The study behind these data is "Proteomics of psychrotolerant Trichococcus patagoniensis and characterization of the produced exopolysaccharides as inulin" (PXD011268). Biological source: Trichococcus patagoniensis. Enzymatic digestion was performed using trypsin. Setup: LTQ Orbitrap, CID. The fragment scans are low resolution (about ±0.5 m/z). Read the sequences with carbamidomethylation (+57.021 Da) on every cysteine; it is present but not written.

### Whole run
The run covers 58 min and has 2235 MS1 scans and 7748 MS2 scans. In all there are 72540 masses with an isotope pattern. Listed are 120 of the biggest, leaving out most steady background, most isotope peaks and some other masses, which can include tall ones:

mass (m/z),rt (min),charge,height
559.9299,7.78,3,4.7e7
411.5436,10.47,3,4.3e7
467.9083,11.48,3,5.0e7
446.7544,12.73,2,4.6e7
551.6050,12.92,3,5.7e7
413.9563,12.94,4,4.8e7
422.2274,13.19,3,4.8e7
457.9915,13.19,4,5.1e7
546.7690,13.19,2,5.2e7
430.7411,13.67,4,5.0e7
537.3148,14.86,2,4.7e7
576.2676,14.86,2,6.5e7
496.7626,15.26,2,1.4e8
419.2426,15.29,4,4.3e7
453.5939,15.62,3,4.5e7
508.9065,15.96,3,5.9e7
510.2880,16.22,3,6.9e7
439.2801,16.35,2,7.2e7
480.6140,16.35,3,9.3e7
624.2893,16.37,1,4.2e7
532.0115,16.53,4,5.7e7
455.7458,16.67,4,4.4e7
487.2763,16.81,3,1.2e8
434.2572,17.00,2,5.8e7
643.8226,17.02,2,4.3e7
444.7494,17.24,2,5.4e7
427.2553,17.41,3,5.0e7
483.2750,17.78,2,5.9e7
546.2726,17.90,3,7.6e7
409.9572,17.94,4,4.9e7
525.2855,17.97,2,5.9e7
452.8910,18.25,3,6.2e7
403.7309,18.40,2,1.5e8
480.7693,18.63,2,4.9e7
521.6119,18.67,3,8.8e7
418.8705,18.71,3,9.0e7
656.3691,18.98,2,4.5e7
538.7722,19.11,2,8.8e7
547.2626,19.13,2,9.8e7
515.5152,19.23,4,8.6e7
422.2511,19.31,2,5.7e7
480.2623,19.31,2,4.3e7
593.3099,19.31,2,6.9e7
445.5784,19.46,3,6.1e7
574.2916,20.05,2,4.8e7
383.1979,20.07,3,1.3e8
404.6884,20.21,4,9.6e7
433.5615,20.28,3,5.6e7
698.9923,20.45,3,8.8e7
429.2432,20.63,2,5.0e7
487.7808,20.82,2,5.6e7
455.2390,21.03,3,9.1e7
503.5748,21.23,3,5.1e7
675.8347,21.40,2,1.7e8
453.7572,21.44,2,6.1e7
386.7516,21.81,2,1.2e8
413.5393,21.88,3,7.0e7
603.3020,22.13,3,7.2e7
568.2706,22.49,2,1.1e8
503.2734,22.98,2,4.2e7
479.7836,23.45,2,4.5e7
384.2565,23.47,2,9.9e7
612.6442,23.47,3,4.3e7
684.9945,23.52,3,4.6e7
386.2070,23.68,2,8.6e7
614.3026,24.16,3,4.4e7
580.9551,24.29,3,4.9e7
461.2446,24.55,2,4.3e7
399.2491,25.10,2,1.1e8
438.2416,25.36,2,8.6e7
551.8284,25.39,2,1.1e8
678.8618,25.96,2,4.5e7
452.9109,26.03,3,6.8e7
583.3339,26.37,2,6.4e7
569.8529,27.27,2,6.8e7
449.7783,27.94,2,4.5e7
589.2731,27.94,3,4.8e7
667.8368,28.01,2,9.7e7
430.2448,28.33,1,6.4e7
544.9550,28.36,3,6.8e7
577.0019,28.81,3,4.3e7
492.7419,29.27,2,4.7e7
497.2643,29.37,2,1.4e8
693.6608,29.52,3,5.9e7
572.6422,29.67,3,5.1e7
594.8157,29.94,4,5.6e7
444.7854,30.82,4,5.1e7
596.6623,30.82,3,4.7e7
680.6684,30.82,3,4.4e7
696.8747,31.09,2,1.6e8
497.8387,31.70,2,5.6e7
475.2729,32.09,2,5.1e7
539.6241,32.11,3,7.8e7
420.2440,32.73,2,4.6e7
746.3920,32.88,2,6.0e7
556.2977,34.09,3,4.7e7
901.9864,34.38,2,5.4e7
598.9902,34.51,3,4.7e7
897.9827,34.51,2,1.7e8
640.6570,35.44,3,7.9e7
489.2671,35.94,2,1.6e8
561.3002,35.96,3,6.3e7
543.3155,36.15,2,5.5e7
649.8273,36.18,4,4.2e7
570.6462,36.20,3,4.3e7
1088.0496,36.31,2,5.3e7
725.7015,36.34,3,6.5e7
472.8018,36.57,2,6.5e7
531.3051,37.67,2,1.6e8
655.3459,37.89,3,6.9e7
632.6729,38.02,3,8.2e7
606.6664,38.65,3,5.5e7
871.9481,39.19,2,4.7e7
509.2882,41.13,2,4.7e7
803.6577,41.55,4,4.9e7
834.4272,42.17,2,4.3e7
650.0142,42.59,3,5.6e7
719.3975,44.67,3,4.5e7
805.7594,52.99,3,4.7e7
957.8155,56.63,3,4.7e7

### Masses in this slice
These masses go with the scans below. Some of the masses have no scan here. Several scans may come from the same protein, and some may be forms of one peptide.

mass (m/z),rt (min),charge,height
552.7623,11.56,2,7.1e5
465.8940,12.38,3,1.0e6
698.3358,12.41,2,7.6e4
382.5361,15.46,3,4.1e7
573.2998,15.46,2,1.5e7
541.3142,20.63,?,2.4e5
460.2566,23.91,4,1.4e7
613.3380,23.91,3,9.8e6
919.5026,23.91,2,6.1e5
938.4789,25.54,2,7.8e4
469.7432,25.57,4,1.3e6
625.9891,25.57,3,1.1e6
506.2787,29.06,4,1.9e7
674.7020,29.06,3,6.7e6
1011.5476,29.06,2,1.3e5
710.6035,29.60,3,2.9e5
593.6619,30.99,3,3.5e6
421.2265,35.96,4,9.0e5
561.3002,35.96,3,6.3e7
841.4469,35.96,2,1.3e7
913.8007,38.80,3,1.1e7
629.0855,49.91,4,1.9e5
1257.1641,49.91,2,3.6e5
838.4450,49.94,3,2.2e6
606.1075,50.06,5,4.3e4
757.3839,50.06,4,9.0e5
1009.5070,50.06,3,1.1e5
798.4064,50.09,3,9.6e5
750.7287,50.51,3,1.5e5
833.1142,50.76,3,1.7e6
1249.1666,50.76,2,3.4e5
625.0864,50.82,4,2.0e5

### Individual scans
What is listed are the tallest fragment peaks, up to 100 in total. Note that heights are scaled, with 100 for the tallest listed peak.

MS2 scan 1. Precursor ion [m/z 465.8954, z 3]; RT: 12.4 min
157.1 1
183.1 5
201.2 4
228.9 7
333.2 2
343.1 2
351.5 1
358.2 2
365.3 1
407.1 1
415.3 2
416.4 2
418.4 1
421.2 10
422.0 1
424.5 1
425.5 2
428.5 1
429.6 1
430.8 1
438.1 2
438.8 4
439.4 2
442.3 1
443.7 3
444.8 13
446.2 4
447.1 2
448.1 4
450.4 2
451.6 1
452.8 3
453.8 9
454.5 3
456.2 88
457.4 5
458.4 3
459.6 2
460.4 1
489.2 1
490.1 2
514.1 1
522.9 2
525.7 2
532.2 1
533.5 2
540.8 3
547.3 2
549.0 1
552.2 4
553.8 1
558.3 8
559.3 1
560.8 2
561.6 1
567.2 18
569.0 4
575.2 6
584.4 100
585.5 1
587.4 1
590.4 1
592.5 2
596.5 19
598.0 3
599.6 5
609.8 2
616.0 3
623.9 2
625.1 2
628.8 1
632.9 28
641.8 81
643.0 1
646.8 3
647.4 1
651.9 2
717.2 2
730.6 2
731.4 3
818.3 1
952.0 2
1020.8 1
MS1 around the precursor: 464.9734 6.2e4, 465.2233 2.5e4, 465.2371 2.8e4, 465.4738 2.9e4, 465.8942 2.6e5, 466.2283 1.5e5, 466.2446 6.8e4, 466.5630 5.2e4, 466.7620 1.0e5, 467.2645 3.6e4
Fragment assignments: 333.2 y3 +ADK | 446.2 y4 +L | 540.8 y9²⁺ | 584.4 y10²⁺ +S | 641.8 y11²⁺ +D | 228.9 b2 +LD | 632.9 y11-H2O²⁺ | 201.2 a2 | 447.1 y4 isotope
First choice: LDSKEM[Oxidation]ETLADK [near certain]

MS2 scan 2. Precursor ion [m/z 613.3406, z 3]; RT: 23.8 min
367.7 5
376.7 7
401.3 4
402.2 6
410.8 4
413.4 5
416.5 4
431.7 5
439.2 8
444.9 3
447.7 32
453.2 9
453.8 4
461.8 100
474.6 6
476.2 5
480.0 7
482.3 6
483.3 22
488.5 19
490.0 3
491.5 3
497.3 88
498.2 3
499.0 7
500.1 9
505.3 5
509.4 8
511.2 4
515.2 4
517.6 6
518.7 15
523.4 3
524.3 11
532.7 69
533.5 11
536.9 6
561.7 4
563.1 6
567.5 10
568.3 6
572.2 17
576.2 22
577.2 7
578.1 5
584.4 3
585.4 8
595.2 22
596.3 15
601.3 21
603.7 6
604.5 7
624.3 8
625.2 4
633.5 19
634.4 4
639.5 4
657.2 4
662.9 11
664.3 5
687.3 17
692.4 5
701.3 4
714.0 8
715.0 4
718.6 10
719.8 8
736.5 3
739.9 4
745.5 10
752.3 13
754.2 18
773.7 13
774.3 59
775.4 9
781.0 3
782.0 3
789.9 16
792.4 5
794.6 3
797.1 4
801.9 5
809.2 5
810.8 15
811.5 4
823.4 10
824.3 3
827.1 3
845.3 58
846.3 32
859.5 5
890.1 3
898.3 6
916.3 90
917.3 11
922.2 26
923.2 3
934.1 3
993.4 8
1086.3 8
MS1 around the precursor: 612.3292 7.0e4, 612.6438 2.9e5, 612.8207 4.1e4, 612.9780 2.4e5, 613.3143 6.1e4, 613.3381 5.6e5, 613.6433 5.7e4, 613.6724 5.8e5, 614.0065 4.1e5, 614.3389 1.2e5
Fragment assignments: 572.2 y6 | 687.3 y7 +D | 774.3 y8 +S | 845.3 y9 +A | 916.3 y10 +A | 789.9 y16²⁺ | 511.2 b4 | 624.3 b5 +L | 752.3 b6 +Q | 809.2 b7 +G | 461.8 b8²⁺ +I | 993.4 b9 +A | 497.3 b9²⁺ | 532.7 b10²⁺ +A | 576.2 b11²⁺ +S | 718.6 b14²⁺ +DGI | 754.2 b15²⁺ +A | 810.8 b16²⁺ +I | 625.2 b5 isotope | 775.4 y8 isotope | 917.3 y10 isotope
First choice: MKNHLQGIAASDGIAIAK [near certain]

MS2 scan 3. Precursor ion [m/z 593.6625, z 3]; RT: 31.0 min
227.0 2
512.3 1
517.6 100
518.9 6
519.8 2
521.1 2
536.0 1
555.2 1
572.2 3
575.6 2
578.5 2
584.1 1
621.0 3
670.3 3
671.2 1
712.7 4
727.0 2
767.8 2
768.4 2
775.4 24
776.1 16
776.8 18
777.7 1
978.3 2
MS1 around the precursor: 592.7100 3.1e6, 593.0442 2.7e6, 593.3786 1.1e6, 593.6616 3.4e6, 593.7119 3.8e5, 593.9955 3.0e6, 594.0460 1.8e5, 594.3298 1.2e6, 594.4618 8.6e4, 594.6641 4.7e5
Fragment assignments: 776.8 y14²⁺ | 227.0 b2 +LL | 767.8 y14-H2O²⁺ | 572.2 b5-NH3
First choice: LLQSFETAKSEVSAIR [toss-up]

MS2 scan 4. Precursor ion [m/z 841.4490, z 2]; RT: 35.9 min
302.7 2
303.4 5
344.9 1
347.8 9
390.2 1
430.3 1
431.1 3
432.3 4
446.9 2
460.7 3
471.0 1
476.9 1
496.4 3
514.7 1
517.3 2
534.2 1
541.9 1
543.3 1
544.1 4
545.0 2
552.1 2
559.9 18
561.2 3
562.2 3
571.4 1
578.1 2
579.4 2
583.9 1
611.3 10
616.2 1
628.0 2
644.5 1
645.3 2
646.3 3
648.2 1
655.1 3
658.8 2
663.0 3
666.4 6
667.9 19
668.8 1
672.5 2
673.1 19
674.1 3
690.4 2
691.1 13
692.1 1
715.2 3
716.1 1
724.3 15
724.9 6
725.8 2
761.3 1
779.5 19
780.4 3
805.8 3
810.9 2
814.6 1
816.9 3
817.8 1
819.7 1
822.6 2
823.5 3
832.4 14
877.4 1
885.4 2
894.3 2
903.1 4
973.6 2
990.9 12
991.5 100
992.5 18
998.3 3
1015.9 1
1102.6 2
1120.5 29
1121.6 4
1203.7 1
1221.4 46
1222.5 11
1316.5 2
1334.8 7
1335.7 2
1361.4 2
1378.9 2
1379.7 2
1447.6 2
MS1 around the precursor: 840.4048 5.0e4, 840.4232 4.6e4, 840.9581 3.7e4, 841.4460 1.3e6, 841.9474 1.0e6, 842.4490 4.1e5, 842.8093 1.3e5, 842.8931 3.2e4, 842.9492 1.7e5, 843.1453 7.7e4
Fragment assignments: 303.4 y2 +KR | 432.3 y3 +E | 579.4 y4 +F | 666.4 y5 +S | 779.5 y6 +L | 991.5 y8 +PD | 496.4 y8²⁺ | 1120.5 y9 +E | 1221.4 y10 +T | 611.3 y10²⁺ | 1334.8 y11 +L | 667.9 y11²⁺ | 724.3 y12²⁺ +L | 691.1 b6 | 973.6 y8-H2O | 1102.6 y9-H2O | 673.1 b6-H2O | 885.4 b8-H2O | 832.4 parent-H2O²⁺ | 674.1 b6-H2O isotope | 692.1 b6 isotope | 780.4 y6 isotope | 992.5 y8 isotope | 1121.6 y9 isotope | 1222.5 y10 isotope | 1335.7 y11 isotope
First choice: AYLLTEPDLSFEKR [near certain]

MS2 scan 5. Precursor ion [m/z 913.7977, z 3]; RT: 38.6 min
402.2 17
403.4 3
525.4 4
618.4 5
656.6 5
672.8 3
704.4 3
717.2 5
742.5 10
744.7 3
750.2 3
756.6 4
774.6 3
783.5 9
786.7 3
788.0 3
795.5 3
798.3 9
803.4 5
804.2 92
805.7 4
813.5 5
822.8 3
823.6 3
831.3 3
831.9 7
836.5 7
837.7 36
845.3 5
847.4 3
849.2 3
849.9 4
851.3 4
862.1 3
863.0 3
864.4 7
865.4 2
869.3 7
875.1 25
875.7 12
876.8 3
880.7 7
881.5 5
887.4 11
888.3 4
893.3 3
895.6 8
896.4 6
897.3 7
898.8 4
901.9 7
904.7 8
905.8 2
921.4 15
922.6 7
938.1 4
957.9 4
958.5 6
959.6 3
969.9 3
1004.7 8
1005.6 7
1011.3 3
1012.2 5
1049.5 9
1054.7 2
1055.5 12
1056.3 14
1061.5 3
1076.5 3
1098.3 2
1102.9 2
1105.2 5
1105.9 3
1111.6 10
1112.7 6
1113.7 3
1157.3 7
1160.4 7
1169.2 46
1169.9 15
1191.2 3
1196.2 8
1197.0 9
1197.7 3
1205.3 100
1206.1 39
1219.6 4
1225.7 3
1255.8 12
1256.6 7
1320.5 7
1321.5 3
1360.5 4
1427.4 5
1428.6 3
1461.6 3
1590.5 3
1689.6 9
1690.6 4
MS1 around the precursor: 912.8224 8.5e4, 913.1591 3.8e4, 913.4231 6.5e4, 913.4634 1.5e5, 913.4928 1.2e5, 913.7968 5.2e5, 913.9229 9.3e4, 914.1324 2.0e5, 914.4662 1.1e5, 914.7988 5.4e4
Fragment assignments: 402.2 y4 | 717.2 y7 +VTD | 864.4 y8 +F | 921.4 y9 +G | 1049.5 y10 +K | 1004.7 y18²⁺ | 1055.5 y19²⁺ +T | 742.5 y20³⁺ +D | 1205.3 y22²⁺ +PS | 804.2 y22³⁺ | 1255.8 y23²⁺ +T | 837.7 y23³⁺ | 875.1 y24³⁺ +L | 1590.5 b14 | 1689.6 b15 +V | 845.3 b15²⁺ | 938.1 b17²⁺ +KG | 1111.6 b20²⁺ +FVT | 1169.2 b21²⁺ +D | 1225.7 b22²⁺ +I | 403.4 y4 isotope | 865.4 y8 isotope | 922.6 y9 isotope | 1690.6 b15 isotope
First choice: DLTPSDTAQLNRDYVKGFVTDIGGR as its M+1 isotope [likely]; alternatively DLTPSDTAQLN[Deamidated]RDYVKGFVTDIGGR [long shot]; alternatively DLTPSDTAQ[Deamidated]LNRDYVKGFVTDIGGR [long shot]

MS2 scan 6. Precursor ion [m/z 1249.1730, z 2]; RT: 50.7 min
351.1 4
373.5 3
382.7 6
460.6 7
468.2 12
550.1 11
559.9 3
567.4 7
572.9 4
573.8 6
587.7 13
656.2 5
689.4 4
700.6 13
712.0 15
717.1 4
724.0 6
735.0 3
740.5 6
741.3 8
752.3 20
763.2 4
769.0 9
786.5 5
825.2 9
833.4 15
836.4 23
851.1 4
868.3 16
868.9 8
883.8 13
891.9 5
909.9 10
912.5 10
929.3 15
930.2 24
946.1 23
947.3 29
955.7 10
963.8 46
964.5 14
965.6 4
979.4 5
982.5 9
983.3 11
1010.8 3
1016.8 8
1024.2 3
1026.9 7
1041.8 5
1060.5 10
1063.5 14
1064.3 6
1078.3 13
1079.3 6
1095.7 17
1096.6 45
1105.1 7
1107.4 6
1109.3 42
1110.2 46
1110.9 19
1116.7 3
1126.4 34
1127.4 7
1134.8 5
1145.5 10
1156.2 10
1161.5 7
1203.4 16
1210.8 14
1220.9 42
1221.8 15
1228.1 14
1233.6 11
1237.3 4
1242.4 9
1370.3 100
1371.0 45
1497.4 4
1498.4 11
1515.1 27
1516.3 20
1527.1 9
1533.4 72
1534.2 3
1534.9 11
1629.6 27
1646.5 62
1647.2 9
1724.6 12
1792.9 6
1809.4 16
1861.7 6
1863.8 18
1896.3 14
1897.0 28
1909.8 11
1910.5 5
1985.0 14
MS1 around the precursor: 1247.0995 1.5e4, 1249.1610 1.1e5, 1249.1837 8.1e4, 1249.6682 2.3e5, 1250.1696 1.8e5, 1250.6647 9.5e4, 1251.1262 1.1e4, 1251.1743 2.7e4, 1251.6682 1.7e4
Fragment assignments: 868.3 y8 | 982.5 y9 +N | 1145.5 y10 +Y | 1242.4 y11 +P | 1370.3 y12 +Q | 1533.4 y13 +Y | 1646.5 y14 +L | 1126.4 y19²⁺ | 851.1 b7 | 1910.5 b16 | 946.1 b8-H2O | 947.3 b8-NH3 | 1109.3 b9-H2O | 1110.2 b9-NH3 | 1237.3 b10-H2O | 1497.4 b12-H2O | 1498.4 b12-NH3 | 1629.6 b13 or y14-NH3
First choice: MNQQVSYLYQPYNPAILTLIK [near certain]

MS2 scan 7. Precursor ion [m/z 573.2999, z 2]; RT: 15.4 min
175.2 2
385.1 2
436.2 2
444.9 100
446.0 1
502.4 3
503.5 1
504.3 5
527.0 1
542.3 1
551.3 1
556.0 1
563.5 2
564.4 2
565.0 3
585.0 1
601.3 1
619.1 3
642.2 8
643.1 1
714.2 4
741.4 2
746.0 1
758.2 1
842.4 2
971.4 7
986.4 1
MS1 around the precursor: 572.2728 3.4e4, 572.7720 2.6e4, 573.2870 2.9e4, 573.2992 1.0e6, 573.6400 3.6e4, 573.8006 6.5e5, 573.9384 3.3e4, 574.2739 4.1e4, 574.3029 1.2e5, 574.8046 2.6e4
Fragment assignments: 175.2 y1 +R | 504.3 y4 +VTE | 619.1 y5 +D | 444.9 y7²⁺ +IR | 502.4 y8²⁺ +D | 642.2 b6 | 842.4 b8 +VT | 971.4 b9 +E | 564.4 parent-H2O²⁺ | 565.0 parent-NH3²⁺ | 643.1 b6 isotope
First choice: AADIRDVTER [near certain]

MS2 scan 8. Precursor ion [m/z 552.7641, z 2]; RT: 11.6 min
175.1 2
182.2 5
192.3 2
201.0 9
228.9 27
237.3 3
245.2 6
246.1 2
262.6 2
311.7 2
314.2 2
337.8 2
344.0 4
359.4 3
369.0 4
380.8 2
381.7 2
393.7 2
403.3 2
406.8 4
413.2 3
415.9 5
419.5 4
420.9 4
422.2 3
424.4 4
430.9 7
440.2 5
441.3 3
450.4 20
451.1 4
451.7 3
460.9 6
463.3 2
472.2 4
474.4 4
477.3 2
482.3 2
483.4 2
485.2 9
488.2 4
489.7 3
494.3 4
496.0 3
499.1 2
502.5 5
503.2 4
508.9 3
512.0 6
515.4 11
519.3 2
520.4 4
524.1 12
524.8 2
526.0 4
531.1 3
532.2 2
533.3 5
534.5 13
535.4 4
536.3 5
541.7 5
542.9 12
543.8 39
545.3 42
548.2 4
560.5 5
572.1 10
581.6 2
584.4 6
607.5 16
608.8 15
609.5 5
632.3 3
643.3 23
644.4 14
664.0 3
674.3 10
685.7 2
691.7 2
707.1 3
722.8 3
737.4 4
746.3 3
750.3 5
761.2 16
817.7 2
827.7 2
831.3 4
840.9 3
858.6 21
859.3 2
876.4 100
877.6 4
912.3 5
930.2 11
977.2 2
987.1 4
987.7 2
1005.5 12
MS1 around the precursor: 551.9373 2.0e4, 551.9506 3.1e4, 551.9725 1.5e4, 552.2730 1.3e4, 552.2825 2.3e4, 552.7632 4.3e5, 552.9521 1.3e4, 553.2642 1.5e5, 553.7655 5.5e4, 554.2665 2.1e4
Fragment assignments: 175.1 y1 +R | 488.2 y4 +EIA | 545.3 y5 +G | 674.3 y6 +E | 761.2 y7 +S | 876.4 y8 +D | 1005.5 y9 +E | 228.9 b2 +VE | 344.0 b3 +D | 430.9 b4 +S | 746.3 b7 +EGE | 930.2 b9 +IA | 413.2 b4-H2O | 912.3 b9-H2O | 201.0 a2 | 543.8 parent-H2O²⁺
First choice: VEDSEGEIAR [near certain]

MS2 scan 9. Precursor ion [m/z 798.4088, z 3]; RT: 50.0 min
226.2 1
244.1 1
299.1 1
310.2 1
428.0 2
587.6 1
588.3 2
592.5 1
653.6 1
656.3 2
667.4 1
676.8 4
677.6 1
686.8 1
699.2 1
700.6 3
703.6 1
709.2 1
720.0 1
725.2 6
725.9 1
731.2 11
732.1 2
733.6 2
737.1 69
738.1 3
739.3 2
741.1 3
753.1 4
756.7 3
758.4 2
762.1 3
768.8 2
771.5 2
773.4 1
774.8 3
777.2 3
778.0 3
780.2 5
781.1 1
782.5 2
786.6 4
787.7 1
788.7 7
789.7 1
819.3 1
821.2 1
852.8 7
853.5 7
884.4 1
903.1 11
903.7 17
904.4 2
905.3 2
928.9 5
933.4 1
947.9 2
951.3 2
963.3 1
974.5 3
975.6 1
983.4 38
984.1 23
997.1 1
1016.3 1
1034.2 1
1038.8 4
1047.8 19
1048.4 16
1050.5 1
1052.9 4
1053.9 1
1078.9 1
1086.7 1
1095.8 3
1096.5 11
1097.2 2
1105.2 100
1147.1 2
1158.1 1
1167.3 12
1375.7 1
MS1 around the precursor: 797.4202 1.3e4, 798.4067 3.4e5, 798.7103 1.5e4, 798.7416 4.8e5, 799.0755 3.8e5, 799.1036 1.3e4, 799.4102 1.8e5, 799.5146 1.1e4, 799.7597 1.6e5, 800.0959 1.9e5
Fragment assignments: 753.1 y13²⁺ | 903.7 y16²⁺ +TTV | 983.4 y17²⁺ +C | 1047.8 y18²⁺ +E | 1105.2 y19²⁺ +N | 737.1 y19³⁺ | 774.8 y20³⁺ +I | 974.5 y17-H2O²⁺ | 731.2 y19-H2O³⁺ | 1096.5 y19-NH3²⁺ or y19-H2O²⁺
First choice: AINECTTVEEVIALVEEM[Oxidation]KAK [near certain]

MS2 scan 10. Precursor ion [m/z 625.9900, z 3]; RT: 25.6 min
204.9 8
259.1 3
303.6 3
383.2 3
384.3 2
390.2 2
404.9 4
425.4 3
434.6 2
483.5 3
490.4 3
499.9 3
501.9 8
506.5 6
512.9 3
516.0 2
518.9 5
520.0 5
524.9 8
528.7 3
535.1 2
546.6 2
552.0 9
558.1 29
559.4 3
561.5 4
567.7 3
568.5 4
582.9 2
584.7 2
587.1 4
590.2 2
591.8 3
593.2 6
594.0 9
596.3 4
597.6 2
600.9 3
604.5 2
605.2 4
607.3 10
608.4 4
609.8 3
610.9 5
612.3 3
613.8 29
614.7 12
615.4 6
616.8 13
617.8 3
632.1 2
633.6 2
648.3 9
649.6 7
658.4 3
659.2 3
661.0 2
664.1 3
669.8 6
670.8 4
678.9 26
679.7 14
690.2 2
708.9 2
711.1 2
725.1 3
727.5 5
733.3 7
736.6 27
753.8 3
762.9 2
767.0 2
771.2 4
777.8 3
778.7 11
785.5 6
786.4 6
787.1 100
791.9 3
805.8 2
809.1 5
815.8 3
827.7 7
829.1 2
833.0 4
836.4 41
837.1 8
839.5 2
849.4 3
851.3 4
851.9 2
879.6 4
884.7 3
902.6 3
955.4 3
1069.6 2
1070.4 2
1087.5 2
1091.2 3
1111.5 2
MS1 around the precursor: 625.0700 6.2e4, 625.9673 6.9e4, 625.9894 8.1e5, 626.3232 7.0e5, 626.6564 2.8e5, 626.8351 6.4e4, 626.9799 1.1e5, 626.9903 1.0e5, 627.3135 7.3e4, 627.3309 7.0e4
Fragment assignments: 490.4 y4 | 648.3 y6 +SA | 785.5 y7 +H | 594.0 y11²⁺ | 678.9 y13²⁺ +IG | 736.6 y14²⁺ +D | 787.1 y15²⁺ +T | 836.4 y16²⁺ +V | 558.1 y16³⁺ | 607.3 y17³⁺ +F | 204.9 b2 +GF | 690.2 b7 | 613.8 y12-NH3²⁺ or y12-H2O²⁺
First choice: GFVTDIGGRTSHSAIMAR [near certain]

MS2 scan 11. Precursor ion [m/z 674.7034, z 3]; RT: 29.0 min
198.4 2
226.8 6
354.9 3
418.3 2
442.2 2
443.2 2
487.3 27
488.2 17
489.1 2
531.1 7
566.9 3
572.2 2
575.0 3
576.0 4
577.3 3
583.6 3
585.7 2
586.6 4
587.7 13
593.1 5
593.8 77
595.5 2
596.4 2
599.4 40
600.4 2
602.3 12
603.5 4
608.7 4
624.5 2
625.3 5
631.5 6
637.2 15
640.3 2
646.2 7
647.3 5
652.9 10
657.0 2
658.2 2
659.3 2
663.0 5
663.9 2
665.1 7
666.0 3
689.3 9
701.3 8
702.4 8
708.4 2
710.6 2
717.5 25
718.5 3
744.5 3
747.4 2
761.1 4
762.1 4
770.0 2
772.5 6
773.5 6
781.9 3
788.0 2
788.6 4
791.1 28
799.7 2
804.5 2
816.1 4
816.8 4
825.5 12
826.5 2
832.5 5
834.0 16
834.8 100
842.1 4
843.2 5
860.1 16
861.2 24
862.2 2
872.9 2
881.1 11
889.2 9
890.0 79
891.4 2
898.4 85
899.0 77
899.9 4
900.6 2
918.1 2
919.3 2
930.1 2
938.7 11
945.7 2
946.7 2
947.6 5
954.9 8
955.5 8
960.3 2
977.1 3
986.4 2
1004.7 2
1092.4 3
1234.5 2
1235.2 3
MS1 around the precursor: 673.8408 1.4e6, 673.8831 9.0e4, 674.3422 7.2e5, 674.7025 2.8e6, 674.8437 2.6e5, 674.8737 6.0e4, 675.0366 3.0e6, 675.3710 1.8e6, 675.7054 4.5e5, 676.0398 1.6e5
Fragment assignments: 418.3 y3 +RDK | 602.3 y5 +AI | 689.3 y6 +S | 788.6 y7 +V | 566.9 y10²⁺ +KSE | 652.9 y12²⁺ +TA | 717.5 y13²⁺ +E | 791.1 y14²⁺ +F | 834.8 y15²⁺ +S | 898.4 y16²⁺ +Q | 599.4 y16³⁺ | 954.9 y17²⁺ +L | 637.2 y17³⁺ | 442.2 b4 | 881.1 b16²⁺ | 587.7 b16³⁺ | 938.7 b17²⁺ +D | 825.5 y15-H2O²⁺ | 701.3 b6-NH3 | 603.5 y5 isotope
First choice: LLQSFETAKSEVSAIRDK [near certain]

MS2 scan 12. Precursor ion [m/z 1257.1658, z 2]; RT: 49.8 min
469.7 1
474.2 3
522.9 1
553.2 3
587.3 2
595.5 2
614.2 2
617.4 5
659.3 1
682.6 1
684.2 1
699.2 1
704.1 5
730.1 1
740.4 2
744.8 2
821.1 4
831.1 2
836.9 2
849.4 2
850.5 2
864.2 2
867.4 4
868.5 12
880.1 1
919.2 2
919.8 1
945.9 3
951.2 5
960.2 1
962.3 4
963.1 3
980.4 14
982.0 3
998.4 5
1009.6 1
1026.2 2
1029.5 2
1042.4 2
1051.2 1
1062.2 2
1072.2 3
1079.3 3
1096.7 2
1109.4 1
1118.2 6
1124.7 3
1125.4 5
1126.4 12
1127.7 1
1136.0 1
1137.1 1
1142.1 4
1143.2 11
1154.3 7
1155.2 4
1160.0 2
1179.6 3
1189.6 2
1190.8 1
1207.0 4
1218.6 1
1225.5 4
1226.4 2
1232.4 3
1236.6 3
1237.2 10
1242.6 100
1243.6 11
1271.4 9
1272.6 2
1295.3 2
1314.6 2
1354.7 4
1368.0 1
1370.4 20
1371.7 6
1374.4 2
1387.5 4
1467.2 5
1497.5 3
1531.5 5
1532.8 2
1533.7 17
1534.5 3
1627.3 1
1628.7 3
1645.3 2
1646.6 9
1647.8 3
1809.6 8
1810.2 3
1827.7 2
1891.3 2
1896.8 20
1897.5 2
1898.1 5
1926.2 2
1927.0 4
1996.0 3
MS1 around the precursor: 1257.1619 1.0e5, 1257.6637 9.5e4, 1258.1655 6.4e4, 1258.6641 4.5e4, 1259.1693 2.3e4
Compared with scan 6, the neutral mass is about 15.99 Da heavier. The peaks in common include scan 6's y8, y11, y12, y13 and y14. Moved by the same mass: that scan's b7 to 867.4.
Fragment assignments: 474.2 y4 | 868.5 y8 | 1242.6 y11 +PYN | 1370.4 y12 +Q | 1533.7 y13 +Y | 1646.6 y14 +L | 1809.6 y15 +Y | 1896.8 y16 +S | 1996.0 y17 +V | 998.4 y17²⁺ | 704.1 b6 | 867.4 b7 +Y | 980.4 b8 +L | 1143.2 b9 +Y | 1271.4 b10 +Q | 1531.5 b12 +PY | 1225.5 y11-NH3 | 962.3 b8-H2O | 1125.4 b9-H2O | 1126.4 b9-NH3 | 1226.4 y11-NH3 isotope | 1243.6 y11 isotope | 1272.6 b10 isotope | 1534.5 y13 isotope | 1647.8 y14 isotope
First choice: M[Oxidation]NQQVSYLYQPYNPAILTLIK [near certain]

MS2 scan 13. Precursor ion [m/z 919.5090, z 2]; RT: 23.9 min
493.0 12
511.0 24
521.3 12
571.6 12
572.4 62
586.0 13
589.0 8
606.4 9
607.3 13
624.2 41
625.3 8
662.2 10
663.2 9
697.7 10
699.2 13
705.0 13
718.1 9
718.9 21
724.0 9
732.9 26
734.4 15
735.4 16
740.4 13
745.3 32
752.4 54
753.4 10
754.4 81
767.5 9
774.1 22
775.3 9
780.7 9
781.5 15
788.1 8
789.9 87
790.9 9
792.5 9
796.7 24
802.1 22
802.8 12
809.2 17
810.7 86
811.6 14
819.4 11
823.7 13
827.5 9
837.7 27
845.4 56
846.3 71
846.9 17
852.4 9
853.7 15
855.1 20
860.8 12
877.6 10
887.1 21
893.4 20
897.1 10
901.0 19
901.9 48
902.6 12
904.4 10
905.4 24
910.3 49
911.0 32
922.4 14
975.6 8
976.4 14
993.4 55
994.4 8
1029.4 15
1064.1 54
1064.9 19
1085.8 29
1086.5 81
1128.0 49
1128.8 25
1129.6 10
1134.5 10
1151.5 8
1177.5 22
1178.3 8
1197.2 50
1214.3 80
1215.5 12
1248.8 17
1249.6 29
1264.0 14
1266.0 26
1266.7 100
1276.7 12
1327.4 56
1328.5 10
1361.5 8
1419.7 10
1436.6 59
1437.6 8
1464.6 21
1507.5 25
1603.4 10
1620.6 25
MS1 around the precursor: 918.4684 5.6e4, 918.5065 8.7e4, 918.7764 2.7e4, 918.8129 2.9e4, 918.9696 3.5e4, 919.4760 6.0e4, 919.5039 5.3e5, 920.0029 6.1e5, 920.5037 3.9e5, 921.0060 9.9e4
Same neutral mass as scan 2, at another charge and at about the same time. Shared peaks include scan 2's b5, b6, b7, b9, b15²⁺, y6, y9 and y16²⁺.
Fragment assignments: 572.4 y6 | 845.4 y9 +ASD | 1029.4 y11 +IA | 1086.5 y12 +G | 1214.3 y13 +Q | 1327.4 y14 +L | 1464.6 y15 +H | 732.9 y15²⁺ | 789.9 y16²⁺ +N | 511.0 b4 | 624.2 b5 +L | 752.4 b6 +Q | 809.2 b7 +G | 922.4 b8 +I | 993.4 b9 +A | 1151.5 b11 +AS | 1266.7 b12 +D | 1436.6 b14 +GI | 1507.5 b15 +A | 754.4 b15²⁺ | 1620.6 b16 +I | 846.3 b17²⁺ +A | 493.0 b4-H2O | 607.3 b5-NH3 | 734.4 b6-H2O | 735.4 b6-NH3 | 904.4 b8-H2O | 905.4 b8-NH3 | 976.4 b9-NH3 | 1134.5 b11-NH3 | 1249.6 b12-NH3 | 1419.7 b14-NH3 | 910.3 parent-H2O²⁺ | 625.3 b5 isotope | 753.4 b6 isotope | 994.4 b9 isotope | 1215.5 y13 isotope | 1328.5 y14 isotope | 1437.6 b14 isotope
First choice: MKNHLQGIAASDGIAIAK [near certain]

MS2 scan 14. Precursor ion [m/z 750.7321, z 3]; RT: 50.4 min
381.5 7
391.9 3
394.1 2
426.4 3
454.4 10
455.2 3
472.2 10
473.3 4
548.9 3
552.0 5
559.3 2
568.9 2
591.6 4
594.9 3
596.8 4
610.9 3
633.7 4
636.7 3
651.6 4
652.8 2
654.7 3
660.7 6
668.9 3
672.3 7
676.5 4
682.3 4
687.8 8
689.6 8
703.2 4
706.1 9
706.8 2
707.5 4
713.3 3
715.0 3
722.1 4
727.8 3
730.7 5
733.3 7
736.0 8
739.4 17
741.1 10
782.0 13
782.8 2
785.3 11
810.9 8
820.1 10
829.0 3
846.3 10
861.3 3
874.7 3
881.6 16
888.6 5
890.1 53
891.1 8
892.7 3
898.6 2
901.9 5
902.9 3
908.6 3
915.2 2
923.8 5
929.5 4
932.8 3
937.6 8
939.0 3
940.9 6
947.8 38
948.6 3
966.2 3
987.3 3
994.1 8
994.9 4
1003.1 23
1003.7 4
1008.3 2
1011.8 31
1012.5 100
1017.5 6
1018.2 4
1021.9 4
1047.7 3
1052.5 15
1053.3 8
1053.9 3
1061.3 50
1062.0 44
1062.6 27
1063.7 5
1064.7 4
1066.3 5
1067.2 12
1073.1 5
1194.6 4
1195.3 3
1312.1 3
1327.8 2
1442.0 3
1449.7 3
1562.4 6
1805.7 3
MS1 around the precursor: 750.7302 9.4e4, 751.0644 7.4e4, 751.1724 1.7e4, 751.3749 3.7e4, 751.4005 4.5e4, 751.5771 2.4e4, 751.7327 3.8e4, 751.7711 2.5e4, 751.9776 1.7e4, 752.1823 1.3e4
Fragment assignments: 682.3 y6 | 596.8 y10²⁺ | 782.0 y14²⁺ | 890.1 y16²⁺ +SE | 947.8 y17²⁺ +D | 1012.5 y18²⁺ +E | 1061.3 y19²⁺ +V | 472.2 b4 | 559.3 b5 +S | 1327.8 b12 | 785.3 b14²⁺ +LQ | 1003.1 y18-H2O²⁺ | 454.4 b4-H2O | 846.3 y15²⁺ or a8 | 1052.5 b19²⁺ or y19-H2O²⁺ | 473.3 b4 isotope
First choice: KVEDSEGEIARLLQSFETAK [near certain]

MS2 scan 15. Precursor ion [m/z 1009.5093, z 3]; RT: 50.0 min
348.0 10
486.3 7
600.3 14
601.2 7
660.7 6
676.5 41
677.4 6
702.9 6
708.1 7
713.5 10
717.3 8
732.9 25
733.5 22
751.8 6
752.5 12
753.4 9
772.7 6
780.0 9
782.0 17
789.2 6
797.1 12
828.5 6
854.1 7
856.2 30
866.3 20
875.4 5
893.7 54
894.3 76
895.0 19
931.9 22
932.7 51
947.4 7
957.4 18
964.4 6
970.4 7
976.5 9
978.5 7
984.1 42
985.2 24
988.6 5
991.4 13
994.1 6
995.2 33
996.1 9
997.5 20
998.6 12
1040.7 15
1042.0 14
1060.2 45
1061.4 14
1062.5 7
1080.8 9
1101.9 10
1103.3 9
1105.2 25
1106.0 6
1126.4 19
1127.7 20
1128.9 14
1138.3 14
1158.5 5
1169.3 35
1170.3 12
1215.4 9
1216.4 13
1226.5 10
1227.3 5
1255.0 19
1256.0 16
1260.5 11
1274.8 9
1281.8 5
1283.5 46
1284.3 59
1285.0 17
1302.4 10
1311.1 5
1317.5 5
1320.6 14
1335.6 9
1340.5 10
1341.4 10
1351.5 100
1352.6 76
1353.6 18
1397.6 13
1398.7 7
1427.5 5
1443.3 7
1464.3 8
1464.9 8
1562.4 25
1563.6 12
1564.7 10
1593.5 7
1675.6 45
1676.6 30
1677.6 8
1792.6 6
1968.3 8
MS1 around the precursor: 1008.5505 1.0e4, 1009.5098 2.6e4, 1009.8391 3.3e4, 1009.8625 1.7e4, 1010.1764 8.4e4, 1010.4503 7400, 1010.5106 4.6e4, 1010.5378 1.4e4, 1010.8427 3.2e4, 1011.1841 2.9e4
Fragment assignments: 752.5 y6 | 866.3 y7 +N | 997.5 y8 +M | 1126.4 y9 +E | 1351.5 y11 +PK | 676.5 y11²⁺ | 732.9 y12²⁺ +L | 1593.5 y13 +E | 797.1 y13²⁺ | 854.1 y14²⁺ +L | 984.1 y16²⁺ +PY | 1040.7 y17²⁺ +L | 1105.2 y18²⁺ +E | 1169.3 y19²⁺ +K | 1226.5 y20²⁺ +D | 1255.0 y21²⁺ +G | 1283.5 y22²⁺ +G | 856.2 y22³⁺ | 1340.5 y23²⁺ +I | 893.7 y23³⁺ | 1397.6 y24²⁺ +D | 348.0 b3 +TMD | 947.4 b9 | 1060.2 b10 +L | 1320.6 b12 +PY | 660.7 b12²⁺ | 717.3 b13²⁺ +L | 1562.4 b14 +E | 782.0 b14²⁺ | 1675.6 b15 +L | 1080.8 b19²⁺ | 1138.3 b20²⁺ +N | 1260.5 b22²⁺ +PF | 1302.4 b12-H2O | 772.7 b14-H2O²⁺ | 1128.9 b20-H2O²⁺ | 998.6 y8 isotope | 1061.4 b10 isotope | 1352.6 y11 isotope | 1563.6 b14 isotope | 1676.6 b15 isotope
First choice: TMDIGGDKELPYLELPKEMNPFLGYR [near certain]

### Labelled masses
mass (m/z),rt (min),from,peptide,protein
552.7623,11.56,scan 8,VEDSEGEIAR,Phosphoenolpyruvate-protein phosphotransferase (A0A2T5IR09)
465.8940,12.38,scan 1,LDSKEM[Oxidation]ETLADK,Phosphoenolpyruvate-protein phosphotransferase (A0A2T5IR09)
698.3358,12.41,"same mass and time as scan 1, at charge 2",LDSKEM[Oxidation]ETLADK,Phosphoenolpyruvate-protein phosphotransferase (A0A2T5IR09)
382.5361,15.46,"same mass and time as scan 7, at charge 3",AADIRDVTER,Phosphoenolpyruvate-protein phosphotransferase (A0A2T5IR09)
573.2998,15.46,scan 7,AADIRDVTER,Phosphoenolpyruvate-protein phosphotransferase (A0A2T5IR09)
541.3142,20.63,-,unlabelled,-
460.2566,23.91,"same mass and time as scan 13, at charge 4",MKNHLQGIAASDGIAIAK,Phosphoenolpyruvate-protein phosphotransferase (A0A2T5IR09)
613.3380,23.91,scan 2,MKNHLQGIAASDGIAIAK,Phosphoenolpyruvate-protein phosphotransferase (A0A2T5IR09)
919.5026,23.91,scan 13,MKNHLQGIAASDGIAIAK,Phosphoenolpyruvate-protein phosphotransferase (A0A2T5IR09)
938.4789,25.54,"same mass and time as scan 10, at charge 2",GFVTDIGGRTSHSAIMAR,Phosphoenolpyruvate-protein phosphotransferase (A0A2T5IR09)
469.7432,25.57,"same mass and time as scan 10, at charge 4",GFVTDIGGRTSHSAIMAR,Phosphoenolpyruvate-protein phosphotransferase (A0A2T5IR09)
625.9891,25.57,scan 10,GFVTDIGGRTSHSAIMAR,Phosphoenolpyruvate-protein phosphotransferase (A0A2T5IR09)
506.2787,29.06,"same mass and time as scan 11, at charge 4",LLQSFETAKSEVSAIRDK,Phosphoenolpyruvate-protein phosphotransferase (A0A2T5IR09)
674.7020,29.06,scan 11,LLQSFETAKSEVSAIRDK,Phosphoenolpyruvate-protein phosphotransferase (A0A2T5IR09)
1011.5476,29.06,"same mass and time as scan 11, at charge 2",LLQSFETAKSEVSAIRDK,Phosphoenolpyruvate-protein phosphotransferase (A0A2T5IR09)
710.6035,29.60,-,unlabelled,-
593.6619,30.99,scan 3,LLQSFETAKSEVSAIR (uncertain),"Phosphoenolpyruvate-protein phosphotransferase (A0A2T5IR09), if the peptide is right"
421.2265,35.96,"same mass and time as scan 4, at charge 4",AYLLTEPDLSFEKR,Phosphoenolpyruvate-protein phosphotransferase (A0A2T5IR09)
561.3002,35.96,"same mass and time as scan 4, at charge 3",AYLLTEPDLSFEKR,Phosphoenolpyruvate-protein phosphotransferase (A0A2T5IR09)
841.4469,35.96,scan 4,AYLLTEPDLSFEKR,Phosphoenolpyruvate-protein phosphotransferase (A0A2T5IR09)
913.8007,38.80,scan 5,DLTPSDTAQLNRDYVKGFVTDIGGR as its M+1 isotope (modification uncertain),Phosphoenolpyruvate-protein phosphotransferase (A0A2T5IR09)
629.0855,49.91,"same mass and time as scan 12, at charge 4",M[Oxidation]NQQVSYLYQPYNPAILTLIK,Phosphoenolpyruvate-protein phosphotransferase (A0A2T5IR09)
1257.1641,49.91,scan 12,M[Oxidation]NQQVSYLYQPYNPAILTLIK,Phosphoenolpyruvate-protein phosphotransferase (A0A2T5IR09)
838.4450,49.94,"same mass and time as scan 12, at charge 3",M[Oxidation]NQQVSYLYQPYNPAILTLIK,Phosphoenolpyruvate-protein phosphotransferase (A0A2T5IR09)
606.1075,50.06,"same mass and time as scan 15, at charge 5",TMDIGGDKELPYLELPKEMNPFLGYR,Phosphoenolpyruvate-protein phosphotransferase (A0A2T5IR09)
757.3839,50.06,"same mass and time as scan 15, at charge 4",TMDIGGDKELPYLELPKEMNPFLGYR,Phosphoenolpyruvate-protein phosphotransferase (A0A2T5IR09)
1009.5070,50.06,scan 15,TMDIGGDKELPYLELPKEMNPFLGYR,Phosphoenolpyruvate-protein phosphotransferase (A0A2T5IR09)
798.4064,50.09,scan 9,AINECTTVEEVIALVEEM[Oxidation]KAK,Phosphoenolpyruvate-protein phosphotransferase (A0A2T5IR09)
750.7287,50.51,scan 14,KVEDSEGEIARLLQSFETAK,Phosphoenolpyruvate-protein phosphotransferase (A0A2T5IR09)
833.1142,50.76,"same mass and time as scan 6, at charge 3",MNQQVSYLYQPYNPAILTLIK,Phosphoenolpyruvate-protein phosphotransferase (A0A2T5IR09)
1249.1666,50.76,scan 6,MNQQVSYLYQPYNPAILTLIK,Phosphoenolpyruvate-protein phosphotransferase (A0A2T5IR09)
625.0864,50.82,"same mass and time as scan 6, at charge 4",MNQQVSYLYQPYNPAILTLIK,Phosphoenolpyruvate-protein phosphotransferase (A0A2T5IR09)

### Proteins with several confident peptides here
- Scans 1, 2, 4, 5, 6, 7, 8, 9, 10, 11, 12, 13, 14 and 15: 12 peptides of Phosphoenolpyruvate-protein phosphotransferase (C8U37_10192, A0A2T5IR09). These scans cover residues 1-61, 129-138, 164-197, 335-360, 468-488 and 542-574 of its 577 residues. Scan 3 may belong here too.